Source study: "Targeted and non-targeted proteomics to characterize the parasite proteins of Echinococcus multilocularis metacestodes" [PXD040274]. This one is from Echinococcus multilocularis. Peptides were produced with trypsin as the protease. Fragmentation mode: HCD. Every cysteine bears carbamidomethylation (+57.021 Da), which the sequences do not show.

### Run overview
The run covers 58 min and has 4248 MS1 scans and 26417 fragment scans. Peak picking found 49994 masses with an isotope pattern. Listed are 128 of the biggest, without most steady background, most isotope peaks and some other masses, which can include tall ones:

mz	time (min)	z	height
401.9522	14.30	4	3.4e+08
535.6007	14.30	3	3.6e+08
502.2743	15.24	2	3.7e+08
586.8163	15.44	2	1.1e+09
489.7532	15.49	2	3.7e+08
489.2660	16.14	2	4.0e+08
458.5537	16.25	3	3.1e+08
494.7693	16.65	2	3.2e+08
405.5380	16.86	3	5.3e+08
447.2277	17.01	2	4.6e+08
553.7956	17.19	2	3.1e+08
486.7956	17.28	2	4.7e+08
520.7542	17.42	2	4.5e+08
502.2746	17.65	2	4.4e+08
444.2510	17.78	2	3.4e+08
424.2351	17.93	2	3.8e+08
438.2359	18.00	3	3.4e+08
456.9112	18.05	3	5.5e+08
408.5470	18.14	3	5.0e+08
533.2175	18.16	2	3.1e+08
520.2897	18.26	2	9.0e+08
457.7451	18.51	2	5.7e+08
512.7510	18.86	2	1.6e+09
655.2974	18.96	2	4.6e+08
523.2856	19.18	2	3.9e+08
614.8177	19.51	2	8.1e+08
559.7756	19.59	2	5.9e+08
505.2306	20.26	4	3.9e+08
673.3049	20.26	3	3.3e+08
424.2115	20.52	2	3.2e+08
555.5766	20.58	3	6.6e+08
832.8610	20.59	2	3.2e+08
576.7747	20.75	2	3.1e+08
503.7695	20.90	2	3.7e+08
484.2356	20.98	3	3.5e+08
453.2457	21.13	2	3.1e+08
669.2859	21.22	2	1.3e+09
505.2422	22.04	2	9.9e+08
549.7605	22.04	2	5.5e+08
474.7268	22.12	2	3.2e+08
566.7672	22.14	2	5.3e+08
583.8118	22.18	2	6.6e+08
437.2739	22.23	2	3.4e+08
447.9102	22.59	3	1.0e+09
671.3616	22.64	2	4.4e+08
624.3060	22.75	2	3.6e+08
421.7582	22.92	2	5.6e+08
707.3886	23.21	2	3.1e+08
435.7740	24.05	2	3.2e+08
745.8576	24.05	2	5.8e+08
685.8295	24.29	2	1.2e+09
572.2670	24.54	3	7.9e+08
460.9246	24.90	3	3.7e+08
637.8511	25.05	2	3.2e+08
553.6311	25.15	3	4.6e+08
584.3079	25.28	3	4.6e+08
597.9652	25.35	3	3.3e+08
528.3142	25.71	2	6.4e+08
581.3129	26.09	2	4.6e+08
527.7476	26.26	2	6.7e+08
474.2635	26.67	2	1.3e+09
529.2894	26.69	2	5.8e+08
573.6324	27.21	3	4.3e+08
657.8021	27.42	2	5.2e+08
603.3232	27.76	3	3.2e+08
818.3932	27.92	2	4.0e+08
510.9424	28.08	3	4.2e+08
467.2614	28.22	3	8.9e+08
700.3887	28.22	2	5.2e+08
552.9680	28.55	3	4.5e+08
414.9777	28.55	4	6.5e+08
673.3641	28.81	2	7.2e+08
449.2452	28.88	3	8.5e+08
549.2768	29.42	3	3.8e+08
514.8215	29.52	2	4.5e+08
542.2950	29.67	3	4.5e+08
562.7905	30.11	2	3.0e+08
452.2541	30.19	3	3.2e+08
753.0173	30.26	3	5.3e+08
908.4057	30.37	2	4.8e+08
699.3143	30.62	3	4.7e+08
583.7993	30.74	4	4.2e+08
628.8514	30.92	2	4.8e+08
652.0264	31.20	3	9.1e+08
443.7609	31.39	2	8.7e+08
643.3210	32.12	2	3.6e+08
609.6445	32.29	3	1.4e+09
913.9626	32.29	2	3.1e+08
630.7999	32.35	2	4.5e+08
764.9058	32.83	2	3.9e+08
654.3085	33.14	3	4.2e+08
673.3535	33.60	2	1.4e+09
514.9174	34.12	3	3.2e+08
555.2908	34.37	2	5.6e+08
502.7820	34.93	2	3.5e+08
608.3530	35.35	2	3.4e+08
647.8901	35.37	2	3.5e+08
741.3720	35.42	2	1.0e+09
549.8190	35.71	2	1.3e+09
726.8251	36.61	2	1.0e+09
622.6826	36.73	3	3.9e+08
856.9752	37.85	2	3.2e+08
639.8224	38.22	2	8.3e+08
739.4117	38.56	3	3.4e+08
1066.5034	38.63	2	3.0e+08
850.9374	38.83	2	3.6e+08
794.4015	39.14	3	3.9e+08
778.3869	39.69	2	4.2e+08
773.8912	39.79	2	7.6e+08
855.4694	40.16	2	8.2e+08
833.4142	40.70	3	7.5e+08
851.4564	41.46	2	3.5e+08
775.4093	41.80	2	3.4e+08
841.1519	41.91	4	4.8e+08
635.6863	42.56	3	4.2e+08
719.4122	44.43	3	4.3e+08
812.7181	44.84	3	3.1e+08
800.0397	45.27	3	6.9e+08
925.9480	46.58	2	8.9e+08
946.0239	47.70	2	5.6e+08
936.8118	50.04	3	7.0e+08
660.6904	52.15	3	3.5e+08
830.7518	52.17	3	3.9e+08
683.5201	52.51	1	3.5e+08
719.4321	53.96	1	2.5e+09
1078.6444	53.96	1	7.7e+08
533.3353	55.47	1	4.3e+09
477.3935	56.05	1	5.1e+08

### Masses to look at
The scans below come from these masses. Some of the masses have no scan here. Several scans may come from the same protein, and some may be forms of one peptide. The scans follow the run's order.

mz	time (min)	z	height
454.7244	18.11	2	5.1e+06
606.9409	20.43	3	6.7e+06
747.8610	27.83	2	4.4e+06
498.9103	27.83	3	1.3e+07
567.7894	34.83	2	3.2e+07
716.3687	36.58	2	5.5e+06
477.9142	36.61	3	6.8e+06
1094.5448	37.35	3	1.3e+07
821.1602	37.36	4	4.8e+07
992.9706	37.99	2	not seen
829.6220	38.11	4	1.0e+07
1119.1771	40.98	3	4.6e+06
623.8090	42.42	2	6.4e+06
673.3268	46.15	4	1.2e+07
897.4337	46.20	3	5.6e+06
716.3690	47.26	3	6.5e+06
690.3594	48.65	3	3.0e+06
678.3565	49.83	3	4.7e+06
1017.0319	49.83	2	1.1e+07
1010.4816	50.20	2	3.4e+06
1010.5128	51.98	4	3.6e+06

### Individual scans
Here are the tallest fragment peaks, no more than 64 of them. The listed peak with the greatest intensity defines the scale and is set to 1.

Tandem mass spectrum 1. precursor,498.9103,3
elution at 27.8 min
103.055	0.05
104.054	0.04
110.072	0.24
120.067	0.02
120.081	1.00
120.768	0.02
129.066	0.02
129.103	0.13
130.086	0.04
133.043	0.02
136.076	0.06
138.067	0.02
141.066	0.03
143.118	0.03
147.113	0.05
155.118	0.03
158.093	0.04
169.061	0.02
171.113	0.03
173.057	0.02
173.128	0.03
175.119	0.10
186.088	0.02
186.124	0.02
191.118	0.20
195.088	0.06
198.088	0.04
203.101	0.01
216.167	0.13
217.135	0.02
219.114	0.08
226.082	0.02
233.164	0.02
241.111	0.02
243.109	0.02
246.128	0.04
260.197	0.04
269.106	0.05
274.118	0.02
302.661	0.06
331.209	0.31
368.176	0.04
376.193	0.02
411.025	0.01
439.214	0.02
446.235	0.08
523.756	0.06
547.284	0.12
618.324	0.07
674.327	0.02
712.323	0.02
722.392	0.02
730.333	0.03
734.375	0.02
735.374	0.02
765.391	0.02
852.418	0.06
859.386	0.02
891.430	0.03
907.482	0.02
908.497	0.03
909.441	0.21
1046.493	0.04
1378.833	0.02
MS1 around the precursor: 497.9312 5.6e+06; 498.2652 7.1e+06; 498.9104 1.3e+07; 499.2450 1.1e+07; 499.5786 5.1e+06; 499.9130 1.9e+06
Explained peaks: y1 +R = 175.12, y3 +GV = 331.21, y4 +D = 446.24, y5 +T = 547.28, y6 +A = 618.32, y7 +F = 765.39, y8 +S = 852.42, y9 +G = 909.44, y10 +H = 1046.49, y10^2 = 523.76, y13^2 +AVM = 674.33, b2 +FA = 219.11, b7 = 730.33, y1-17 = 158.09, y9-18 = 891.43, b7-18 = 712.32, b8-18 = 859.39, a2 = 191.12, int AV-28 = 143.12, int AV = 171.11, int DG = 173.06, int HG = 195.09, int MH-28 = 241.11, int MH = 269.11, int VMH = 368.18, int AVMH = 439.21, imm. M = 104.05, imm. H = 110.07, imm. F = 120.08
Shortlist:
  FAVMHGSFATDGVR, probability 99%
From: protein disulfide-isomerase (EmuJ_001002700, A0A068YG56)

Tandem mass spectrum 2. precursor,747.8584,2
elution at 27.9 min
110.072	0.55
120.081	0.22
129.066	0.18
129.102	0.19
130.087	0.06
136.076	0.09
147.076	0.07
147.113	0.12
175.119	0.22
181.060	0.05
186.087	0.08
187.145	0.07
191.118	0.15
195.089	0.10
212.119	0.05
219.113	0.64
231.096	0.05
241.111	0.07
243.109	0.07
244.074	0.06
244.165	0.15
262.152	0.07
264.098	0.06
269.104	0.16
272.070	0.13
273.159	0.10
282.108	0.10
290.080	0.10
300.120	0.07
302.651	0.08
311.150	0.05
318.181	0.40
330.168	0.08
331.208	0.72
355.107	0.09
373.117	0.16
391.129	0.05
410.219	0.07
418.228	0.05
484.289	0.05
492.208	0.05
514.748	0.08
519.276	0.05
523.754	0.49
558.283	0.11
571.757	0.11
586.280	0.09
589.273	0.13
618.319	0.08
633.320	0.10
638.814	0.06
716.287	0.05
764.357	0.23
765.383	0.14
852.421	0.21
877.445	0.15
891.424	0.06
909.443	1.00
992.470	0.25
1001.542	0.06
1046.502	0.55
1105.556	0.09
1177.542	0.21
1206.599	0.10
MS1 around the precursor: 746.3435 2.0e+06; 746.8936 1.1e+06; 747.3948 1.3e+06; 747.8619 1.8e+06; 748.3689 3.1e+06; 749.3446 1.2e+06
Same neutral mass as scan 1, at another charge and at about the same time. The peaks in common include that scan's y1, y3, y6, y7, y8, y9, y10 and y10^2.
Explained peaks: y1 +R = 175.12, y3 +GV = 331.21, y6 +ATD = 618.32, y7 +F = 765.38, y8 +S = 852.42, y9 +G = 909.44, y10 +H = 1046.50, y10^2 = 523.75, y11 +M = 1177.54, y11^2 = 589.27, y12^2 +V = 638.81, b2 +FA = 219.11, b3 +V = 318.18, b5 +MH = 586.28, y9-18 = 891.42, y10-18^2 = 514.75, a2 = 191.12, a5 = 558.28, int HG = 195.09, int MH-28 = 241.11, int MH = 269.10, imm. H = 110.07, imm. F = 120.08
Shortlist:
  FAVMHGSFATDGVR, probability 99%
From: protein disulfide-isomerase (EmuJ_001002700, A0A068YG56)
Further peaks fit a co-eluting peptide: ECTLDIMNTSSPK/2 at m/z 748.35, with y1 = 147.11, y2 = 244.17, b2 = 290.08, b3 = 391.13, y4 = 418.23, y5 = 519.28, y6 = 633.32, y7 = 764.36, y8 = 877.45, y9 = 992.47, y10 = 1105.56, y11 = 1206.60

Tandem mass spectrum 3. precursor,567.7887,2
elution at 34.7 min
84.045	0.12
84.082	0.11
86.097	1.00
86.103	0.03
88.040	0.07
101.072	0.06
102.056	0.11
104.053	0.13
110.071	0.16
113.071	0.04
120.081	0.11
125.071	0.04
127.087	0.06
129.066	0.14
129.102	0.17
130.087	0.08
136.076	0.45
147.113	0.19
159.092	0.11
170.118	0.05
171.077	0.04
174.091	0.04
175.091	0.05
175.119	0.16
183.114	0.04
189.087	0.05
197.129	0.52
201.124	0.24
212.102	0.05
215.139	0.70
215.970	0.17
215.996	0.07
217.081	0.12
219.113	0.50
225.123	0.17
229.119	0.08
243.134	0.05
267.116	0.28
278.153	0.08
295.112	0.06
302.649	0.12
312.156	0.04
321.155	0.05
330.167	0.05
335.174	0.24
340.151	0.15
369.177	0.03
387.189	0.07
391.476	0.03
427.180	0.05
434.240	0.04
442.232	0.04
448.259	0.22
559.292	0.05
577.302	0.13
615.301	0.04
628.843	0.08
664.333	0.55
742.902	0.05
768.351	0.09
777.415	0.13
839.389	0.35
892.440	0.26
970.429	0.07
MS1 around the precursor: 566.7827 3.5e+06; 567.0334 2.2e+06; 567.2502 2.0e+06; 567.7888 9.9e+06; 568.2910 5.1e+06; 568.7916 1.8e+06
Explained peaks: y1 +K = 147.11, y2 +M = 278.15, y3 +G = 335.17, y4 +L = 448.26, y5 +E = 577.30, y6 +S = 664.33, y7 +L = 777.42, y8 +D = 892.44, b2 +EI = 243.13, y1-18 = 129.10, y1-17 = 130.09, y5-18 = 559.29, b2-18 = 225.12, b3-18 = 340.15, a1 = 102.06, a2 = 215.14, a3 = 330.17, int LS-18 = 183.11, int SE-28 = 189.09, int LS = 201.12, int SE = 217.08, int ID = 229.12, int SELG = 387.19, imm. E-18 = 84.05, imm. K-17 = 84.08, imm. L/I = 86.10, imm. D = 88.04, imm. M = 104.05
Shortlist:
  EIDLSELGMK, probability 99%
From: protein disulfide-isomerase (EmuJ_001002700, A0A068YG56)

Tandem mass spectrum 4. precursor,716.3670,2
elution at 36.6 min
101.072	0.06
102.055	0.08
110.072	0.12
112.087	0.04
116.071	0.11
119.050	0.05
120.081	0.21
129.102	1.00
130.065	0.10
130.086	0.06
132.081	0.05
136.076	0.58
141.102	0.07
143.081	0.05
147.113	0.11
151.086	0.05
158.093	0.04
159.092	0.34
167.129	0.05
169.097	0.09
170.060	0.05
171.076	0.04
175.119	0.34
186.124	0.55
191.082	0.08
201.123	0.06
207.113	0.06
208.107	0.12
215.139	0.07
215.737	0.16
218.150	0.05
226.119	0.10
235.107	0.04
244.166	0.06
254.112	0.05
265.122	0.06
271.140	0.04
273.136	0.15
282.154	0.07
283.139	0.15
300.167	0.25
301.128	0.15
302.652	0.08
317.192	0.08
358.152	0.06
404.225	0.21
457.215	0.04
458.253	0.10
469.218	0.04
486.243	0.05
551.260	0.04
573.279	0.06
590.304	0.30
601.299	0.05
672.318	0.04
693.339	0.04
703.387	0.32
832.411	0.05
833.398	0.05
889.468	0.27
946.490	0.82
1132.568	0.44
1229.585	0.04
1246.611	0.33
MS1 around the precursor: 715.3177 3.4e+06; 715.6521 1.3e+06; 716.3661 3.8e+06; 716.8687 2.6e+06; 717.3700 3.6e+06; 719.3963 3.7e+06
Explained peaks: y1 +R = 175.12, y3 +AA = 317.19, y4 +S = 404.23, y5 +W = 590.30, y6 +L = 703.39, y7 +W = 889.47, y8 +G = 946.49, y9 +W = 1132.57, y10 +N = 1246.61, b2 +GK = 186.12, b3 +N = 300.17, b4 +W = 486.24, y1-17 = 158.09, y5-17 = 573.28, y10-17 = 1229.59, b2-17 = 169.10, b3-18 = 282.15, b3-17 = 283.14, b4-17 = 469.22, a4 = 458.25, int AA = 143.08, int NW-28 = 273.14, int NW = 301.13, int NWG = 358.15, imm. R-17 = 112.09, imm. W = 159.09
Shortlist:
  GKNWGWLWSAAR, probability 99%
From: protein disulfide-isomerase (EmuJ_001002700, A0A068YG56)

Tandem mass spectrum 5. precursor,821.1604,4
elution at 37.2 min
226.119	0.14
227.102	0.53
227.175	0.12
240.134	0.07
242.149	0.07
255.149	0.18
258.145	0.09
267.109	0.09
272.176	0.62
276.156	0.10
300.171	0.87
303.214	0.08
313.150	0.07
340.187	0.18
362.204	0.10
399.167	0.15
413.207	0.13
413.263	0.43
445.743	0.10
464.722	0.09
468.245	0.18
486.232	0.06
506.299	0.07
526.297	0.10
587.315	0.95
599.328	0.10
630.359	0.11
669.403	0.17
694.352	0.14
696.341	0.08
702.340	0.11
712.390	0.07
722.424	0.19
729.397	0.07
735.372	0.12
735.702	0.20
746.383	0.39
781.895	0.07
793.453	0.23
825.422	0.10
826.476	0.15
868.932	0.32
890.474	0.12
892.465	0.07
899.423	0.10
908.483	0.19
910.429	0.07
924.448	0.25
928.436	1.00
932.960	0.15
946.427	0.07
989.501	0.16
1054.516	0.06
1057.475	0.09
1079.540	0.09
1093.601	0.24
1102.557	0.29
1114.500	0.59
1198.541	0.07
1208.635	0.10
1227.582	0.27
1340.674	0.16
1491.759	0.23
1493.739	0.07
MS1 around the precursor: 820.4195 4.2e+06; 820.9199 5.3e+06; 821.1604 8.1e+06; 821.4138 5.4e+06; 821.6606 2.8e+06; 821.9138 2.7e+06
Explained peaks: y2 +EK = 276.16, y3 +H = 413.21, y4 +I = 526.30, y6 +PV = 722.42, y7 +A = 793.45, y8 +D = 908.48, y10 +GK = 1093.60, y11 +D = 1208.64, y13 +PW = 1491.76, y13^2 = 746.38, y14^2 +A = 781.90, y15^2 +S = 825.42, y16^2 +S = 868.93, y17^2 +Q = 932.96, y18^2 +I = 989.50, y20^2 +PE = 1102.56, y20^3 = 735.37, y2-18 = 258.15, y8-18 = 890.47, y8-18^2 = 445.74, y17-17^2 = 924.45, b3-18 = 226.12, b4-18 = 313.15, b10-18 = 946.43, int LPE = 340.19, int PWD = 399.17, int PEIQ = 468.25, y20^3 iso1 = 735.70
Shortlist:
  GSVSLNSMSTLPEIQSSAPWDGKDAPVIHEK isolated at M+1, probability 99%
From: protein disulfide-isomerase (EmuJ_001002700, A0A068YG56)

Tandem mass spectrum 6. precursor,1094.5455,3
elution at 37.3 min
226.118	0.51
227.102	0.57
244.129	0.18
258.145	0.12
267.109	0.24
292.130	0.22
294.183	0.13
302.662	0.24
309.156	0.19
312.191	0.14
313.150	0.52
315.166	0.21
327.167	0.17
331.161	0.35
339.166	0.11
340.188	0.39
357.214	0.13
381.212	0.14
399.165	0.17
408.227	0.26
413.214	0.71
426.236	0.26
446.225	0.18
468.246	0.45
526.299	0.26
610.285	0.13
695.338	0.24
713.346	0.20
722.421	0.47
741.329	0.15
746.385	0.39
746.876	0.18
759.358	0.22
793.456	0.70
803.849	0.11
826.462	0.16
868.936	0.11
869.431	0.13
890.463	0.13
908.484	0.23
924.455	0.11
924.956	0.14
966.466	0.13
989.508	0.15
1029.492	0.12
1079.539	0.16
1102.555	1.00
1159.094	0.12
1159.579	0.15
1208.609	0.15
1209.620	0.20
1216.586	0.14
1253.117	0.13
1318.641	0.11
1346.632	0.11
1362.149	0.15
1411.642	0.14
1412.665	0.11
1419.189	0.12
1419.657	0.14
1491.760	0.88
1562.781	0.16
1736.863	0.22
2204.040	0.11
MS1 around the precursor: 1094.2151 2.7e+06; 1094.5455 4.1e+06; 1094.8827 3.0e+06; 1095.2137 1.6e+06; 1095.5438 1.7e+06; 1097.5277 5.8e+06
Explained peaks: y3 +HEK = 413.21, y4 +I = 526.30, y6 +PV = 722.42, y7 +A = 793.46, y8 +D = 908.48, y13 = 1491.76, y13^2 = 746.39, y16 +SSA = 1736.86, y16^2 = 868.94, y18^2 +IQ = 989.51, y20^2 +PE = 1102.56, y21^2 +L = 1159.09, y22^2 +T = 1209.62, y26^2 = 1419.19, b3 +GSV = 244.13, b4 +S = 331.16, y2-18 = 258.15, y17-17^2 = 924.46, b3-18 = 226.12, b4-18 = 313.15, b5-18 = 426.24, int PE = 227.10, int HE = 267.11, int TLP-18 = 294.18, int TLP = 312.19, int SLN = 315.17, int LPE = 340.19, int PWD = 399.17, int PEIQ = 468.25, y16^2 iso1 = 869.43, y17-17^2 iso1 = 924.96
Shortlist:
  GSVSLNSMSTLPEIQSSAPWDGKDAPVIHEK isolated at M+1, probability 99%
From: protein disulfide-isomerase (EmuJ_001002700, A0A068YG56)

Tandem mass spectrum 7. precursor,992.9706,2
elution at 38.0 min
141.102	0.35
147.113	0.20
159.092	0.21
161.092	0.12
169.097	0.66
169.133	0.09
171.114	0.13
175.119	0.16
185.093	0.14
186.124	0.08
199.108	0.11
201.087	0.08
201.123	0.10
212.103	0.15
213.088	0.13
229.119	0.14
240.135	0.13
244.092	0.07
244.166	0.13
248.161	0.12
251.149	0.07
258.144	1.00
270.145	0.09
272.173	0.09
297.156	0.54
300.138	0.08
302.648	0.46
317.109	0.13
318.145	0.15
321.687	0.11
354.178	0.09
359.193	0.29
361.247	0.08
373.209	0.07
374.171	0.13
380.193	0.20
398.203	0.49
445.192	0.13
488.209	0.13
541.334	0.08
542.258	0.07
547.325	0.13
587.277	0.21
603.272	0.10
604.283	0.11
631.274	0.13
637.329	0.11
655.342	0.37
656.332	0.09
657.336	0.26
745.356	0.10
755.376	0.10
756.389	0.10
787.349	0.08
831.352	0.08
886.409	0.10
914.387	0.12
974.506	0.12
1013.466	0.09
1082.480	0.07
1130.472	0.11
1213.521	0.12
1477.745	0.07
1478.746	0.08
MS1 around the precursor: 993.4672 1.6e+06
Explained peaks: none
Shortlist: unknown

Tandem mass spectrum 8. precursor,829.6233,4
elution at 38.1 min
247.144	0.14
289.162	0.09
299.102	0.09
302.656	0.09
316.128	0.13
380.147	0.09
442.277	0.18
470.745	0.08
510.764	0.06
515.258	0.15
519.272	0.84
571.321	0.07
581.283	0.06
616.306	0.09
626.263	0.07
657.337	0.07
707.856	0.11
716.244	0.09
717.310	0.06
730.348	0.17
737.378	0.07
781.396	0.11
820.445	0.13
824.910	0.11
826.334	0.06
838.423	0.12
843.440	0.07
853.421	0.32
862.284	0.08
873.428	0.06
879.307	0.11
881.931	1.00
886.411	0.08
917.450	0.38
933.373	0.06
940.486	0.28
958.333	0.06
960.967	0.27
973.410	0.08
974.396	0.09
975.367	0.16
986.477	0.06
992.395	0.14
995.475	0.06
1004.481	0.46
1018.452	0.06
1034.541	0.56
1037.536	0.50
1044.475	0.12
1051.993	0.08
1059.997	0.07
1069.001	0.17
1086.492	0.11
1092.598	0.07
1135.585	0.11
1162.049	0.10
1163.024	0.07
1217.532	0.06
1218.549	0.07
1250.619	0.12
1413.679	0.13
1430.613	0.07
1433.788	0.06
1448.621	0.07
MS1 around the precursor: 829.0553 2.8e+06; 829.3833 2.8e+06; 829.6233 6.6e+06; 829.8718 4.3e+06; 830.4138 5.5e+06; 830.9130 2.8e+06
Explained peaks: none
Shortlist: not identified

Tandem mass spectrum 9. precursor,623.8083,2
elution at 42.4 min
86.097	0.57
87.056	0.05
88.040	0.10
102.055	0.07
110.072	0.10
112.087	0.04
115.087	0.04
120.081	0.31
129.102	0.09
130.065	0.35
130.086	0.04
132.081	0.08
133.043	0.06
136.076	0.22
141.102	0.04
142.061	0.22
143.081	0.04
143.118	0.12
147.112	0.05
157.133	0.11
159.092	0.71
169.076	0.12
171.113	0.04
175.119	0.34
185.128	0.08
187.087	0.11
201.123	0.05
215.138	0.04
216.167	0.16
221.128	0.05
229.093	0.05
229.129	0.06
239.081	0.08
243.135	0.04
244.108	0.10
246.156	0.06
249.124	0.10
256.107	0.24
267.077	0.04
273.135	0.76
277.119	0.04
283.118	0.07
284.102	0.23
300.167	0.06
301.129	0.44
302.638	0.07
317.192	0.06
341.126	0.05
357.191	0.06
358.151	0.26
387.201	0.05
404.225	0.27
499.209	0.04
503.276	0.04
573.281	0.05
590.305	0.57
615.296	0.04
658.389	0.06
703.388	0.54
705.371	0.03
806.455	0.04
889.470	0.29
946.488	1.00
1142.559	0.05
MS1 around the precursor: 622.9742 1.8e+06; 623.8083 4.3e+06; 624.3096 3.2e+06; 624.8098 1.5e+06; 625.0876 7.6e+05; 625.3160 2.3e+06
Relative to scan 4, the neutral mass is about 185.12 Da lighter. Shared peaks include scan 4's y1, y3, y4, y5, y6, y7 and y8. Shifted by that mass: that scan's b4 to 301.13 (b2 here).
Explained peaks: y1 +R = 175.12, y2 +A = 246.16, y3 +A = 317.19, y4 +S = 404.23, y5 +W = 590.31, y6 +L = 703.39, y7 +W = 889.47, y8 +G = 946.49, b2 +NW = 301.13, b3 +G = 358.15, y2-17 = 229.13, y3-17 = 300.17, y4-17 = 387.20, y5-17 = 573.28, b2-18 = 283.12, b2-17 = 284.10, b3-17 = 341.13, a1 = 87.06, a2 = 273.14, p-17^2 = 615.30, int AA-28 = 115.09, int AA = 143.08, int WG = 244.11, int GWL = 357.19, imm. L/I = 86.10, imm. R-17 = 112.09, imm. W = 159.09
Shortlist:
  NWGWLWSAAR, probability 99%
From: protein disulfide-isomerase (EmuJ_001002700, A0A068YG56)

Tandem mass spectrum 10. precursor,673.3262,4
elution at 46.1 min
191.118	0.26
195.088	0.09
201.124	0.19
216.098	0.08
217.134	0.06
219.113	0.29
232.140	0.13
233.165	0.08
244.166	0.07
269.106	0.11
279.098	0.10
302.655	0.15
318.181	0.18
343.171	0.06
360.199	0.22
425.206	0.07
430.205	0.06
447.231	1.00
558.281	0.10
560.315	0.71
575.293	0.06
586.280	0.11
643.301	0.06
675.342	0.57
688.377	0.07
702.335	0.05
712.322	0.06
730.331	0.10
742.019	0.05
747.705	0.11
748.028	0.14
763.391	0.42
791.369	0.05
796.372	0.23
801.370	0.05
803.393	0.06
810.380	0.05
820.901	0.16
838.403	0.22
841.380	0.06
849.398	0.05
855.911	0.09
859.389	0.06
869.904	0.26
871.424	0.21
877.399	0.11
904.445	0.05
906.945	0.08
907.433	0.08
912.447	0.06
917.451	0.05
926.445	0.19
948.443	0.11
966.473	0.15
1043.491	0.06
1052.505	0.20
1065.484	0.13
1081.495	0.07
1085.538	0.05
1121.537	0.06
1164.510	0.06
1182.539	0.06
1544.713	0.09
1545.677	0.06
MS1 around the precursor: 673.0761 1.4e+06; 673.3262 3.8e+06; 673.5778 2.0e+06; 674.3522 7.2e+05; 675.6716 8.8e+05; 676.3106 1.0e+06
Explained peaks: y2 +GR = 232.14, y3 +Q = 360.20, y4 +S = 447.23, y5 +L = 560.32, y6 +D = 675.34, y7 +Y = 838.40, y13^2 = 763.39, y14^2 +D = 820.90, y15^2 +T = 871.42, y16^2 +A = 906.95, y19^2 +GSF = 1052.51, y21^3 +MH = 791.37, b2 +FA = 219.11, b3 +V = 318.18, b5 +MH = 586.28, b6 +G = 643.30, b7 +S = 730.33, b8 +F = 877.40, b9 +A = 948.44, b11 +TD = 1164.51, b15^2 = 796.37, b16^2 +F = 869.90, b17^2 +L = 926.45, b19^2 +YD = 1065.48, y3-17 = 343.17, y4-17 = 430.21, y19-18^2 = 1043.49, b7-18 = 712.32, b8-18 = 859.39, a2 = 191.12, a5 = 558.28, a7 = 702.34, int HG = 195.09, int LS = 201.12, int SQ = 216.10, int MH = 269.11, int YD = 279.10
Shortlist:
  FAVMHGSFATDGVRDFLYDLSQGR isolated at M+1, probability 99%
From: protein disulfide-isomerase (EmuJ_001002700, A0A068YG56)

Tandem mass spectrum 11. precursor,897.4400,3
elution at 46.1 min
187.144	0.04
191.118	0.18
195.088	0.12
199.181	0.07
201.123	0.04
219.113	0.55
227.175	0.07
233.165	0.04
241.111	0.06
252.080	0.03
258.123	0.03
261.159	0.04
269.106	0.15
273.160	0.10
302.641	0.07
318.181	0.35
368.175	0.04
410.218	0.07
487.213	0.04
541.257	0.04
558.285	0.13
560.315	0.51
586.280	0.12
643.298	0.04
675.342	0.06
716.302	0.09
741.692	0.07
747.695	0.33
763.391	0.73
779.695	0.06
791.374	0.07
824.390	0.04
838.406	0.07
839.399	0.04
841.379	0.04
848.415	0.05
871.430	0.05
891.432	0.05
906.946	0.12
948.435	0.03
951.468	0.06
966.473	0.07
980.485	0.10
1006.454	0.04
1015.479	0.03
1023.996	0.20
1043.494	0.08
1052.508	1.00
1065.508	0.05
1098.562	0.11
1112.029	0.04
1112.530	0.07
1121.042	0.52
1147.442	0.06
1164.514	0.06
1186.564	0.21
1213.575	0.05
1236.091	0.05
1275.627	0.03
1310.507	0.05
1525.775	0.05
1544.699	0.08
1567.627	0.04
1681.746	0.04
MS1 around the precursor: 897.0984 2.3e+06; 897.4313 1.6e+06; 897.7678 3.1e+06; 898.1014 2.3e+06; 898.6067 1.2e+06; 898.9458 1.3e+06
Explained peaks: y5 = 560.32, y6 +D = 675.34, y7 +Y = 838.41, y9 +FL = 1098.56, y10 +D = 1213.58, y13 +GVR = 1525.78, y13^2 = 763.39, y15^2 +TD = 871.43, y16^2 +A = 906.95, y17^2 +F = 980.49, y18^2 +S = 1024.00, y19^2 +G = 1052.51, y20^2 +H = 1121.04, y21^2 +M = 1186.56, y21^3 = 791.37, y22^2 +V = 1236.09, b2 +FA = 219.11, b3 +V = 318.18, b5 +MH = 586.28, b6 +G = 643.30, b9 +SFA = 948.44, b11 +TD = 1164.51, y18-17^2 = 1015.48, y19-18^2 = 1043.49, y20-18^2 = 1112.03, y20-17^2 = 1112.53, a2 = 191.12, a5 = 558.29, p-17^3 = 891.43, int HG = 195.09, int LS = 201.12, int FL-28 = 233.17, int MH-28 = 241.11, int FL = 261.16, int MH = 269.11, int VMH = 368.18
Shortlist:
  FAVMHGSFATDGVRDFLYDLSQGR isolated at M+1, probability 90%
From: protein disulfide-isomerase (EmuJ_001002700, A0A068YG56)

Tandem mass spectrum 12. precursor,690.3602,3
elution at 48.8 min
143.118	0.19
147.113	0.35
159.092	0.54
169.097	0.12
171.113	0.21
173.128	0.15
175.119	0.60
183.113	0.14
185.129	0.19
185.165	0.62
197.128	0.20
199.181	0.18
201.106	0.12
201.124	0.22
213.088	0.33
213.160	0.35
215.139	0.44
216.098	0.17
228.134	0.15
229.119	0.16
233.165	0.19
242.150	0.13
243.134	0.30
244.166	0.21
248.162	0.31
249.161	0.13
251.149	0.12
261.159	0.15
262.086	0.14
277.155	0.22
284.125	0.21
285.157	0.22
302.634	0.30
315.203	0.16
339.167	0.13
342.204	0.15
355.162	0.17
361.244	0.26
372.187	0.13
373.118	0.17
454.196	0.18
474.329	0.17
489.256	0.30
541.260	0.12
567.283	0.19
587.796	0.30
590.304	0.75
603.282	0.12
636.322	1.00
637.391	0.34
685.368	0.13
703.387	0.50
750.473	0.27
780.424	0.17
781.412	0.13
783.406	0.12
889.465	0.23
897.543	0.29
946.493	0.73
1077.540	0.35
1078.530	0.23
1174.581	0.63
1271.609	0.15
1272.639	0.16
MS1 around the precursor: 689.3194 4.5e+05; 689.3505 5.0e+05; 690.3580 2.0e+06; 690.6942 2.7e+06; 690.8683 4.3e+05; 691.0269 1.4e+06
Explained peaks: y1 +K = 147.11, y2 +T = 248.16, y3 +L = 361.24, y4 +L = 474.33, y5 +Y = 637.39, y6 +I = 750.47, y7 +F = 897.54, y12^2 = 685.37, b2 +VL = 213.16, b3 +E = 342.20, b5 +TC = 603.28, a2 = 185.17
Shortlist:
  VLETCPDAASQFIYLLTK, probability 99%
From: Serine:threonine protein phosphatase 2A (EmuJ_000875600, A0A068YFY6)

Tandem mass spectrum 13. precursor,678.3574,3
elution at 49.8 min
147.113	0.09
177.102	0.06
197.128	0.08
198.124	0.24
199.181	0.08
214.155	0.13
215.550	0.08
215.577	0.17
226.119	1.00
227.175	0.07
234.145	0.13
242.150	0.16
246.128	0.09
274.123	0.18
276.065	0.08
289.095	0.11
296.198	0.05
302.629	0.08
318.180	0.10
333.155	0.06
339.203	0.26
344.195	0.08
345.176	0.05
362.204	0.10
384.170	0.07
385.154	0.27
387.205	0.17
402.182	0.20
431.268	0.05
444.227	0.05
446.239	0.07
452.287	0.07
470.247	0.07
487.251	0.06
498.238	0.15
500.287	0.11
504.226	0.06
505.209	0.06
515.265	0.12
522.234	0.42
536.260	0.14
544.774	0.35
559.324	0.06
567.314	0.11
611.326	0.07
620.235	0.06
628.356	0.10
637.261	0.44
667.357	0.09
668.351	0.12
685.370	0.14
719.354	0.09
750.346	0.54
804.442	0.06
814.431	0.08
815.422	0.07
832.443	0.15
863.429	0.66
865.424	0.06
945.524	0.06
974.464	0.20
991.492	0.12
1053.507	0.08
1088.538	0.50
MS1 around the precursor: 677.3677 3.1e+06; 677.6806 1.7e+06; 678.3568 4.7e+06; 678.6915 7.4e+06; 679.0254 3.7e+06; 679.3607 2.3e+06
Explained peaks: y1 +K = 147.11, y2 +S = 234.15, y3 +Q = 362.20, y4 +C = 522.23, y5 +D = 637.26, y6 +L = 750.35, y7 +L = 863.43, y8 +Q = 991.49, y9 +P = 1088.54, y9^2 = 544.77, b2 +QL = 242.15, b3 +C = 402.18, b4 +I = 515.27, b6 +IG = 685.37, b7 +F = 832.44, b8 +L = 945.52, y3-18 = 344.20, y3-17 = 345.18, y4-18 = 504.23, y4-17 = 505.21, y5-17 = 620.24, y8-17 = 974.46, y9-17^2 = 536.26, b3-18 = 384.17, b3-17 = 385.15, b4-17 = 498.24, b5-17 = 611.33, b6-18 = 667.36, b7-18 = 814.43, a2 = 214.16, a7 = 804.44, int PQ-28 = 198.12, int II-28 = 199.18, int PQ = 226.12, int II = 227.18, int LC-28 = 246.13, int LC = 274.12, int DC = 276.07, int CQ = 289.10, int IGF = 318.18, int LPQ = 339.20, int LCI = 387.21, int IIGF = 431.27, int CIIG = 444.23, int LPQL = 452.29, int LCII = 500.29, int PQLLD = 567.31
Shortlist:
  QLCIIGFLPQLLDCQSK, probability 99%
From: protein disulfide-isomerase (EmuJ_001002700, A0A068YG56)

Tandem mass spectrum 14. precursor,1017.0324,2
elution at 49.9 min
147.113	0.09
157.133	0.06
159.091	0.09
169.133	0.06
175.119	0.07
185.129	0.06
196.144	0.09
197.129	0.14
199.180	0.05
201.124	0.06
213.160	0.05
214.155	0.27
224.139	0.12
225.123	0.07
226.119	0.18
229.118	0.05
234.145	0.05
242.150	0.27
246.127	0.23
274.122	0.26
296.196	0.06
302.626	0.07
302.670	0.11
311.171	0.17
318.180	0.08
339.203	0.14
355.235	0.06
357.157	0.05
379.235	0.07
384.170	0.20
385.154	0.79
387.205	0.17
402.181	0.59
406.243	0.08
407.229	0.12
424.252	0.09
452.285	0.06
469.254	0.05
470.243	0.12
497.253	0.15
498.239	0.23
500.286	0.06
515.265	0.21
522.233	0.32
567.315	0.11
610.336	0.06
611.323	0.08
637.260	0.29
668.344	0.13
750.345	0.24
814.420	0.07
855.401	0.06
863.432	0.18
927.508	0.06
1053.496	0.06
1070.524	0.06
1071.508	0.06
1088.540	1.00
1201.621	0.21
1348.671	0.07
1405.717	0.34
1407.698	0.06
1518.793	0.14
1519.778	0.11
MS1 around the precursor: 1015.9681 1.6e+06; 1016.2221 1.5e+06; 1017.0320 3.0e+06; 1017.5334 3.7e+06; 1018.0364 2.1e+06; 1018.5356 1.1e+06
Same neutral mass as scan 13, at another charge and at about the same time. Recurring here: that scan's b4, y1, y2, y4, y5, y6, y7 and y9.
Explained peaks: y1 +K = 147.11, y2 +S = 234.15, y4 +CQ = 522.23, y5 +D = 637.26, y6 +L = 750.35, y7 +L = 863.43, y9 +PQ = 1088.54, y10 +L = 1201.62, y12 +GF = 1405.72, y13 +I = 1518.79, b2 +QL = 242.15, b3 +C = 402.18, b4 +I = 515.27, y9-18 = 1070.52, y9-17 = 1071.51, b2-18 = 224.14, b2-17 = 225.12, b3-18 = 384.17, b3-17 = 385.15, b4-18 = 497.25, b4-17 = 498.24, b5-18 = 610.34, b5-17 = 611.32, b6-17 = 668.34, b7-18 = 814.42, b8-18 = 927.51, a2 = 214.16, int LD-28 = 201.12, int PQ = 226.12, int LD = 229.12, int LC-28 = 246.13, int LC = 274.12, int IGF = 318.18, int LPQ = 339.20, int QLL = 355.24, int LCI = 387.21, int LPQL = 452.29, int PQLLD = 567.32
Shortlist:
  QLCIIGFLPQLLDCQSK, probability 99%
From: protein disulfide-isomerase (EmuJ_001002700, A0A068YG56)

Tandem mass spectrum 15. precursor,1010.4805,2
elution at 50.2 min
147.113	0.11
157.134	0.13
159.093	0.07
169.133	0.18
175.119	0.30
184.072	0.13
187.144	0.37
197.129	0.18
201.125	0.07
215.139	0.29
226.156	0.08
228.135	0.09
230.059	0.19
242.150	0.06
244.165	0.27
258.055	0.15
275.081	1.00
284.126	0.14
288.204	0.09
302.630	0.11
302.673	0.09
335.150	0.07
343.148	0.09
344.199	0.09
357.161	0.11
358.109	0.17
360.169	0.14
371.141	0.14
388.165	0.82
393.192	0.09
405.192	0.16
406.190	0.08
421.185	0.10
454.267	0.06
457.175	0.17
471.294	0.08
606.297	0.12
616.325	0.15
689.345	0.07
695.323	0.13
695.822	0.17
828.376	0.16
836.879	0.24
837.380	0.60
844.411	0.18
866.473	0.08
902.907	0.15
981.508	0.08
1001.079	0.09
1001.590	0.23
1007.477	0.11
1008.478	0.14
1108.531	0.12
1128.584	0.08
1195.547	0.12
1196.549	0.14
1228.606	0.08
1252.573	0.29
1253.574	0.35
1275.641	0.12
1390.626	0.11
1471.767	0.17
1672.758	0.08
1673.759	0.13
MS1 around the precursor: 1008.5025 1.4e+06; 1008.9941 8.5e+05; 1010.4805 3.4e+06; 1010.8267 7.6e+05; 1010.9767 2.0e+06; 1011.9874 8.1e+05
Explained peaks: y1 +K = 147.11, y2 +P = 244.17, y4 +NL = 471.29, y7 +TFF = 866.47, y8 +D = 981.51, y9 +F = 1128.58, y10 +F = 1275.64, y12 +PV = 1471.77, b2 +CN = 275.08, b3 +L = 388.17, y2-18 = 226.16, y4-17 = 454.27, b2-17 = 258.06, b3-17 = 371.14, a3 = 360.17, int PVF = 344.20, int CPV = 357.16, int PVFFD = 606.30
Shortlist:
  CNLCPVFFDTFFNLPK isolated at M+1, probability 99%
From: Serine:threonine protein phosphatase 2A (EmuJ_000875600, A0A068YFY6)

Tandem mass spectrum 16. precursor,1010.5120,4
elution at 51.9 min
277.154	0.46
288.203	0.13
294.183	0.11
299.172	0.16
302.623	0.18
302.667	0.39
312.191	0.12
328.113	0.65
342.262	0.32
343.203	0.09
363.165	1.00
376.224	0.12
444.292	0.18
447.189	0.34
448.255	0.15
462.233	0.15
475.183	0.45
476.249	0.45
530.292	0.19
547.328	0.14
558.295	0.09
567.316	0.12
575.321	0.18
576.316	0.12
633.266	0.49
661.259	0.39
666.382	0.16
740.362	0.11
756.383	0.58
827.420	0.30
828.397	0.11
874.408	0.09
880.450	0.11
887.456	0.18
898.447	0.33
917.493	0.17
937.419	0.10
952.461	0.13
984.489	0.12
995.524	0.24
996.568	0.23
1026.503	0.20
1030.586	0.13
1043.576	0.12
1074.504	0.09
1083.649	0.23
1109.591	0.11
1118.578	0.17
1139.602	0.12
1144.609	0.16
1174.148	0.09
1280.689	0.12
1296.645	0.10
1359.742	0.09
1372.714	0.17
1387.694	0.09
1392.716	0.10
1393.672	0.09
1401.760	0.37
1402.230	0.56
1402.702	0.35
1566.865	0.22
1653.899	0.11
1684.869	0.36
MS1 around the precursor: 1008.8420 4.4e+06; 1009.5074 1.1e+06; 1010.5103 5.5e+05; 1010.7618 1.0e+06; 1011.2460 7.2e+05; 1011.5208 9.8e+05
Explained peaks: y4 = 530.29, y6 +PE = 756.38, y7 +A = 827.42, y8 +A = 898.45, y9 +Q = 1026.50, y10 +L = 1139.60, y12 +TF = 1387.69, y15 +PSL = 1684.87, y20^2 = 1118.58, y23^2 +IQD = 1296.65, y25^2 +PI = 1401.76, b3 +AQY = 363.17, b4 +L = 476.25, b5 +V = 575.32, y8-18 = 880.45, y20-18^2 = 1109.59, y25-18^2 = 1392.72, b5-17 = 558.30, a4 = 448.26, int PDD = 328.11, int YLV = 376.22, int PDDF = 475.18, int PIIQD = 567.32, int PDDFW = 661.26, int PIIQDV = 666.38
Shortlist:
  AQYLVPDDFWPIIQDVVDTHPSLTFLQAAPEFHAR isolated at M+2, probability 85%
  AQYLVPDDFWPIIQ[+0.9840]DVVDTHPSLTFLQAAPEFHAR isolated at M+1, probability 5%
Either deamidation, or the instrument picked a heavier isotope.
From: Serine:threonine protein phosphatase 2A (EmuJ_000875600, A0A068YFY6)

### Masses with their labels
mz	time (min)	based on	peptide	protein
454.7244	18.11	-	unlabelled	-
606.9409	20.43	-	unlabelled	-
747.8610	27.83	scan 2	FAVMHGSFATDGVR	protein disulfide-isomerase (A0A068YG56)
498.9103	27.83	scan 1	FAVMHGSFATDGVR	protein disulfide-isomerase (A0A068YG56)
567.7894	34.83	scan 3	EIDLSELGMK	protein disulfide-isomerase (A0A068YG56)
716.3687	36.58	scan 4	GKNWGWLWSAAR	protein disulfide-isomerase (A0A068YG56)
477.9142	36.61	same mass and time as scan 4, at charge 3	GKNWGWLWSAAR	protein disulfide-isomerase (A0A068YG56)
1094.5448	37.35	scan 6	GSVSLNSMSTLPEIQSSAPWDGKDAPVIHEK isolated at M+1	protein disulfide-isomerase (A0A068YG56)
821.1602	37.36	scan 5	GSVSLNSMSTLPEIQSSAPWDGKDAPVIHEK isolated at M+1	protein disulfide-isomerase (A0A068YG56)
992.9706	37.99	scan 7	unlabelled	-
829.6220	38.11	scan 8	unlabelled	-
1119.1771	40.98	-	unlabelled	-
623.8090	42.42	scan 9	NWGWLWSAAR	protein disulfide-isomerase (A0A068YG56)
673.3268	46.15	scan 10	FAVMHGSFATDGVRDFLYDLSQGR isolated at M+1	protein disulfide-isomerase (A0A068YG56)
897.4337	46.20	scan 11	FAVMHGSFATDGVRDFLYDLSQGR isolated at M+1	protein disulfide-isomerase (A0A068YG56)
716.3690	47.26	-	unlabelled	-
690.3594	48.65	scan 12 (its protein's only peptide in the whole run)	VLETCPDAASQFIYLLTK	Serine:threonine protein phosphatase 2A (A0A068YFY6) (rests on one peptide)
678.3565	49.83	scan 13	QLCIIGFLPQLLDCQSK	protein disulfide-isomerase (A0A068YG56)
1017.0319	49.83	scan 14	QLCIIGFLPQLLDCQSK	protein disulfide-isomerase (A0A068YG56)
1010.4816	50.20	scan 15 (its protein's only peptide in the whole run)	CNLCPVFFDTFFNLPK isolated at M+1	Serine:threonine protein phosphatase 2A (A0A068YFY6) (rests on one peptide)
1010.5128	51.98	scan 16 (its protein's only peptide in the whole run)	AQYLVPDDFWPIIQDVVDTHPSLTFLQAAPEFHAR isolated at M+2	Serine:threonine protein phosphatase 2A (A0A068YFY6) (rests on one peptide)

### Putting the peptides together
- Scans 1, 2, 3, 4, 5, 6, 9, 10, 11, 13 and 14: 7 peptides of protein disulfide-isomerase (EmuJ_001002700, A0A068YG56). These scans cover residues 309-325, 343-354 and 383-447 of its 482 residues.
- Scans 12, 15 and 16: 3 peptides of Serine:threonine protein phosphatase 2A (EmuJ_000875600, A0A068YFY6). These scans cover residues 540-557, 560-594 and 794-809 of its 931 residues.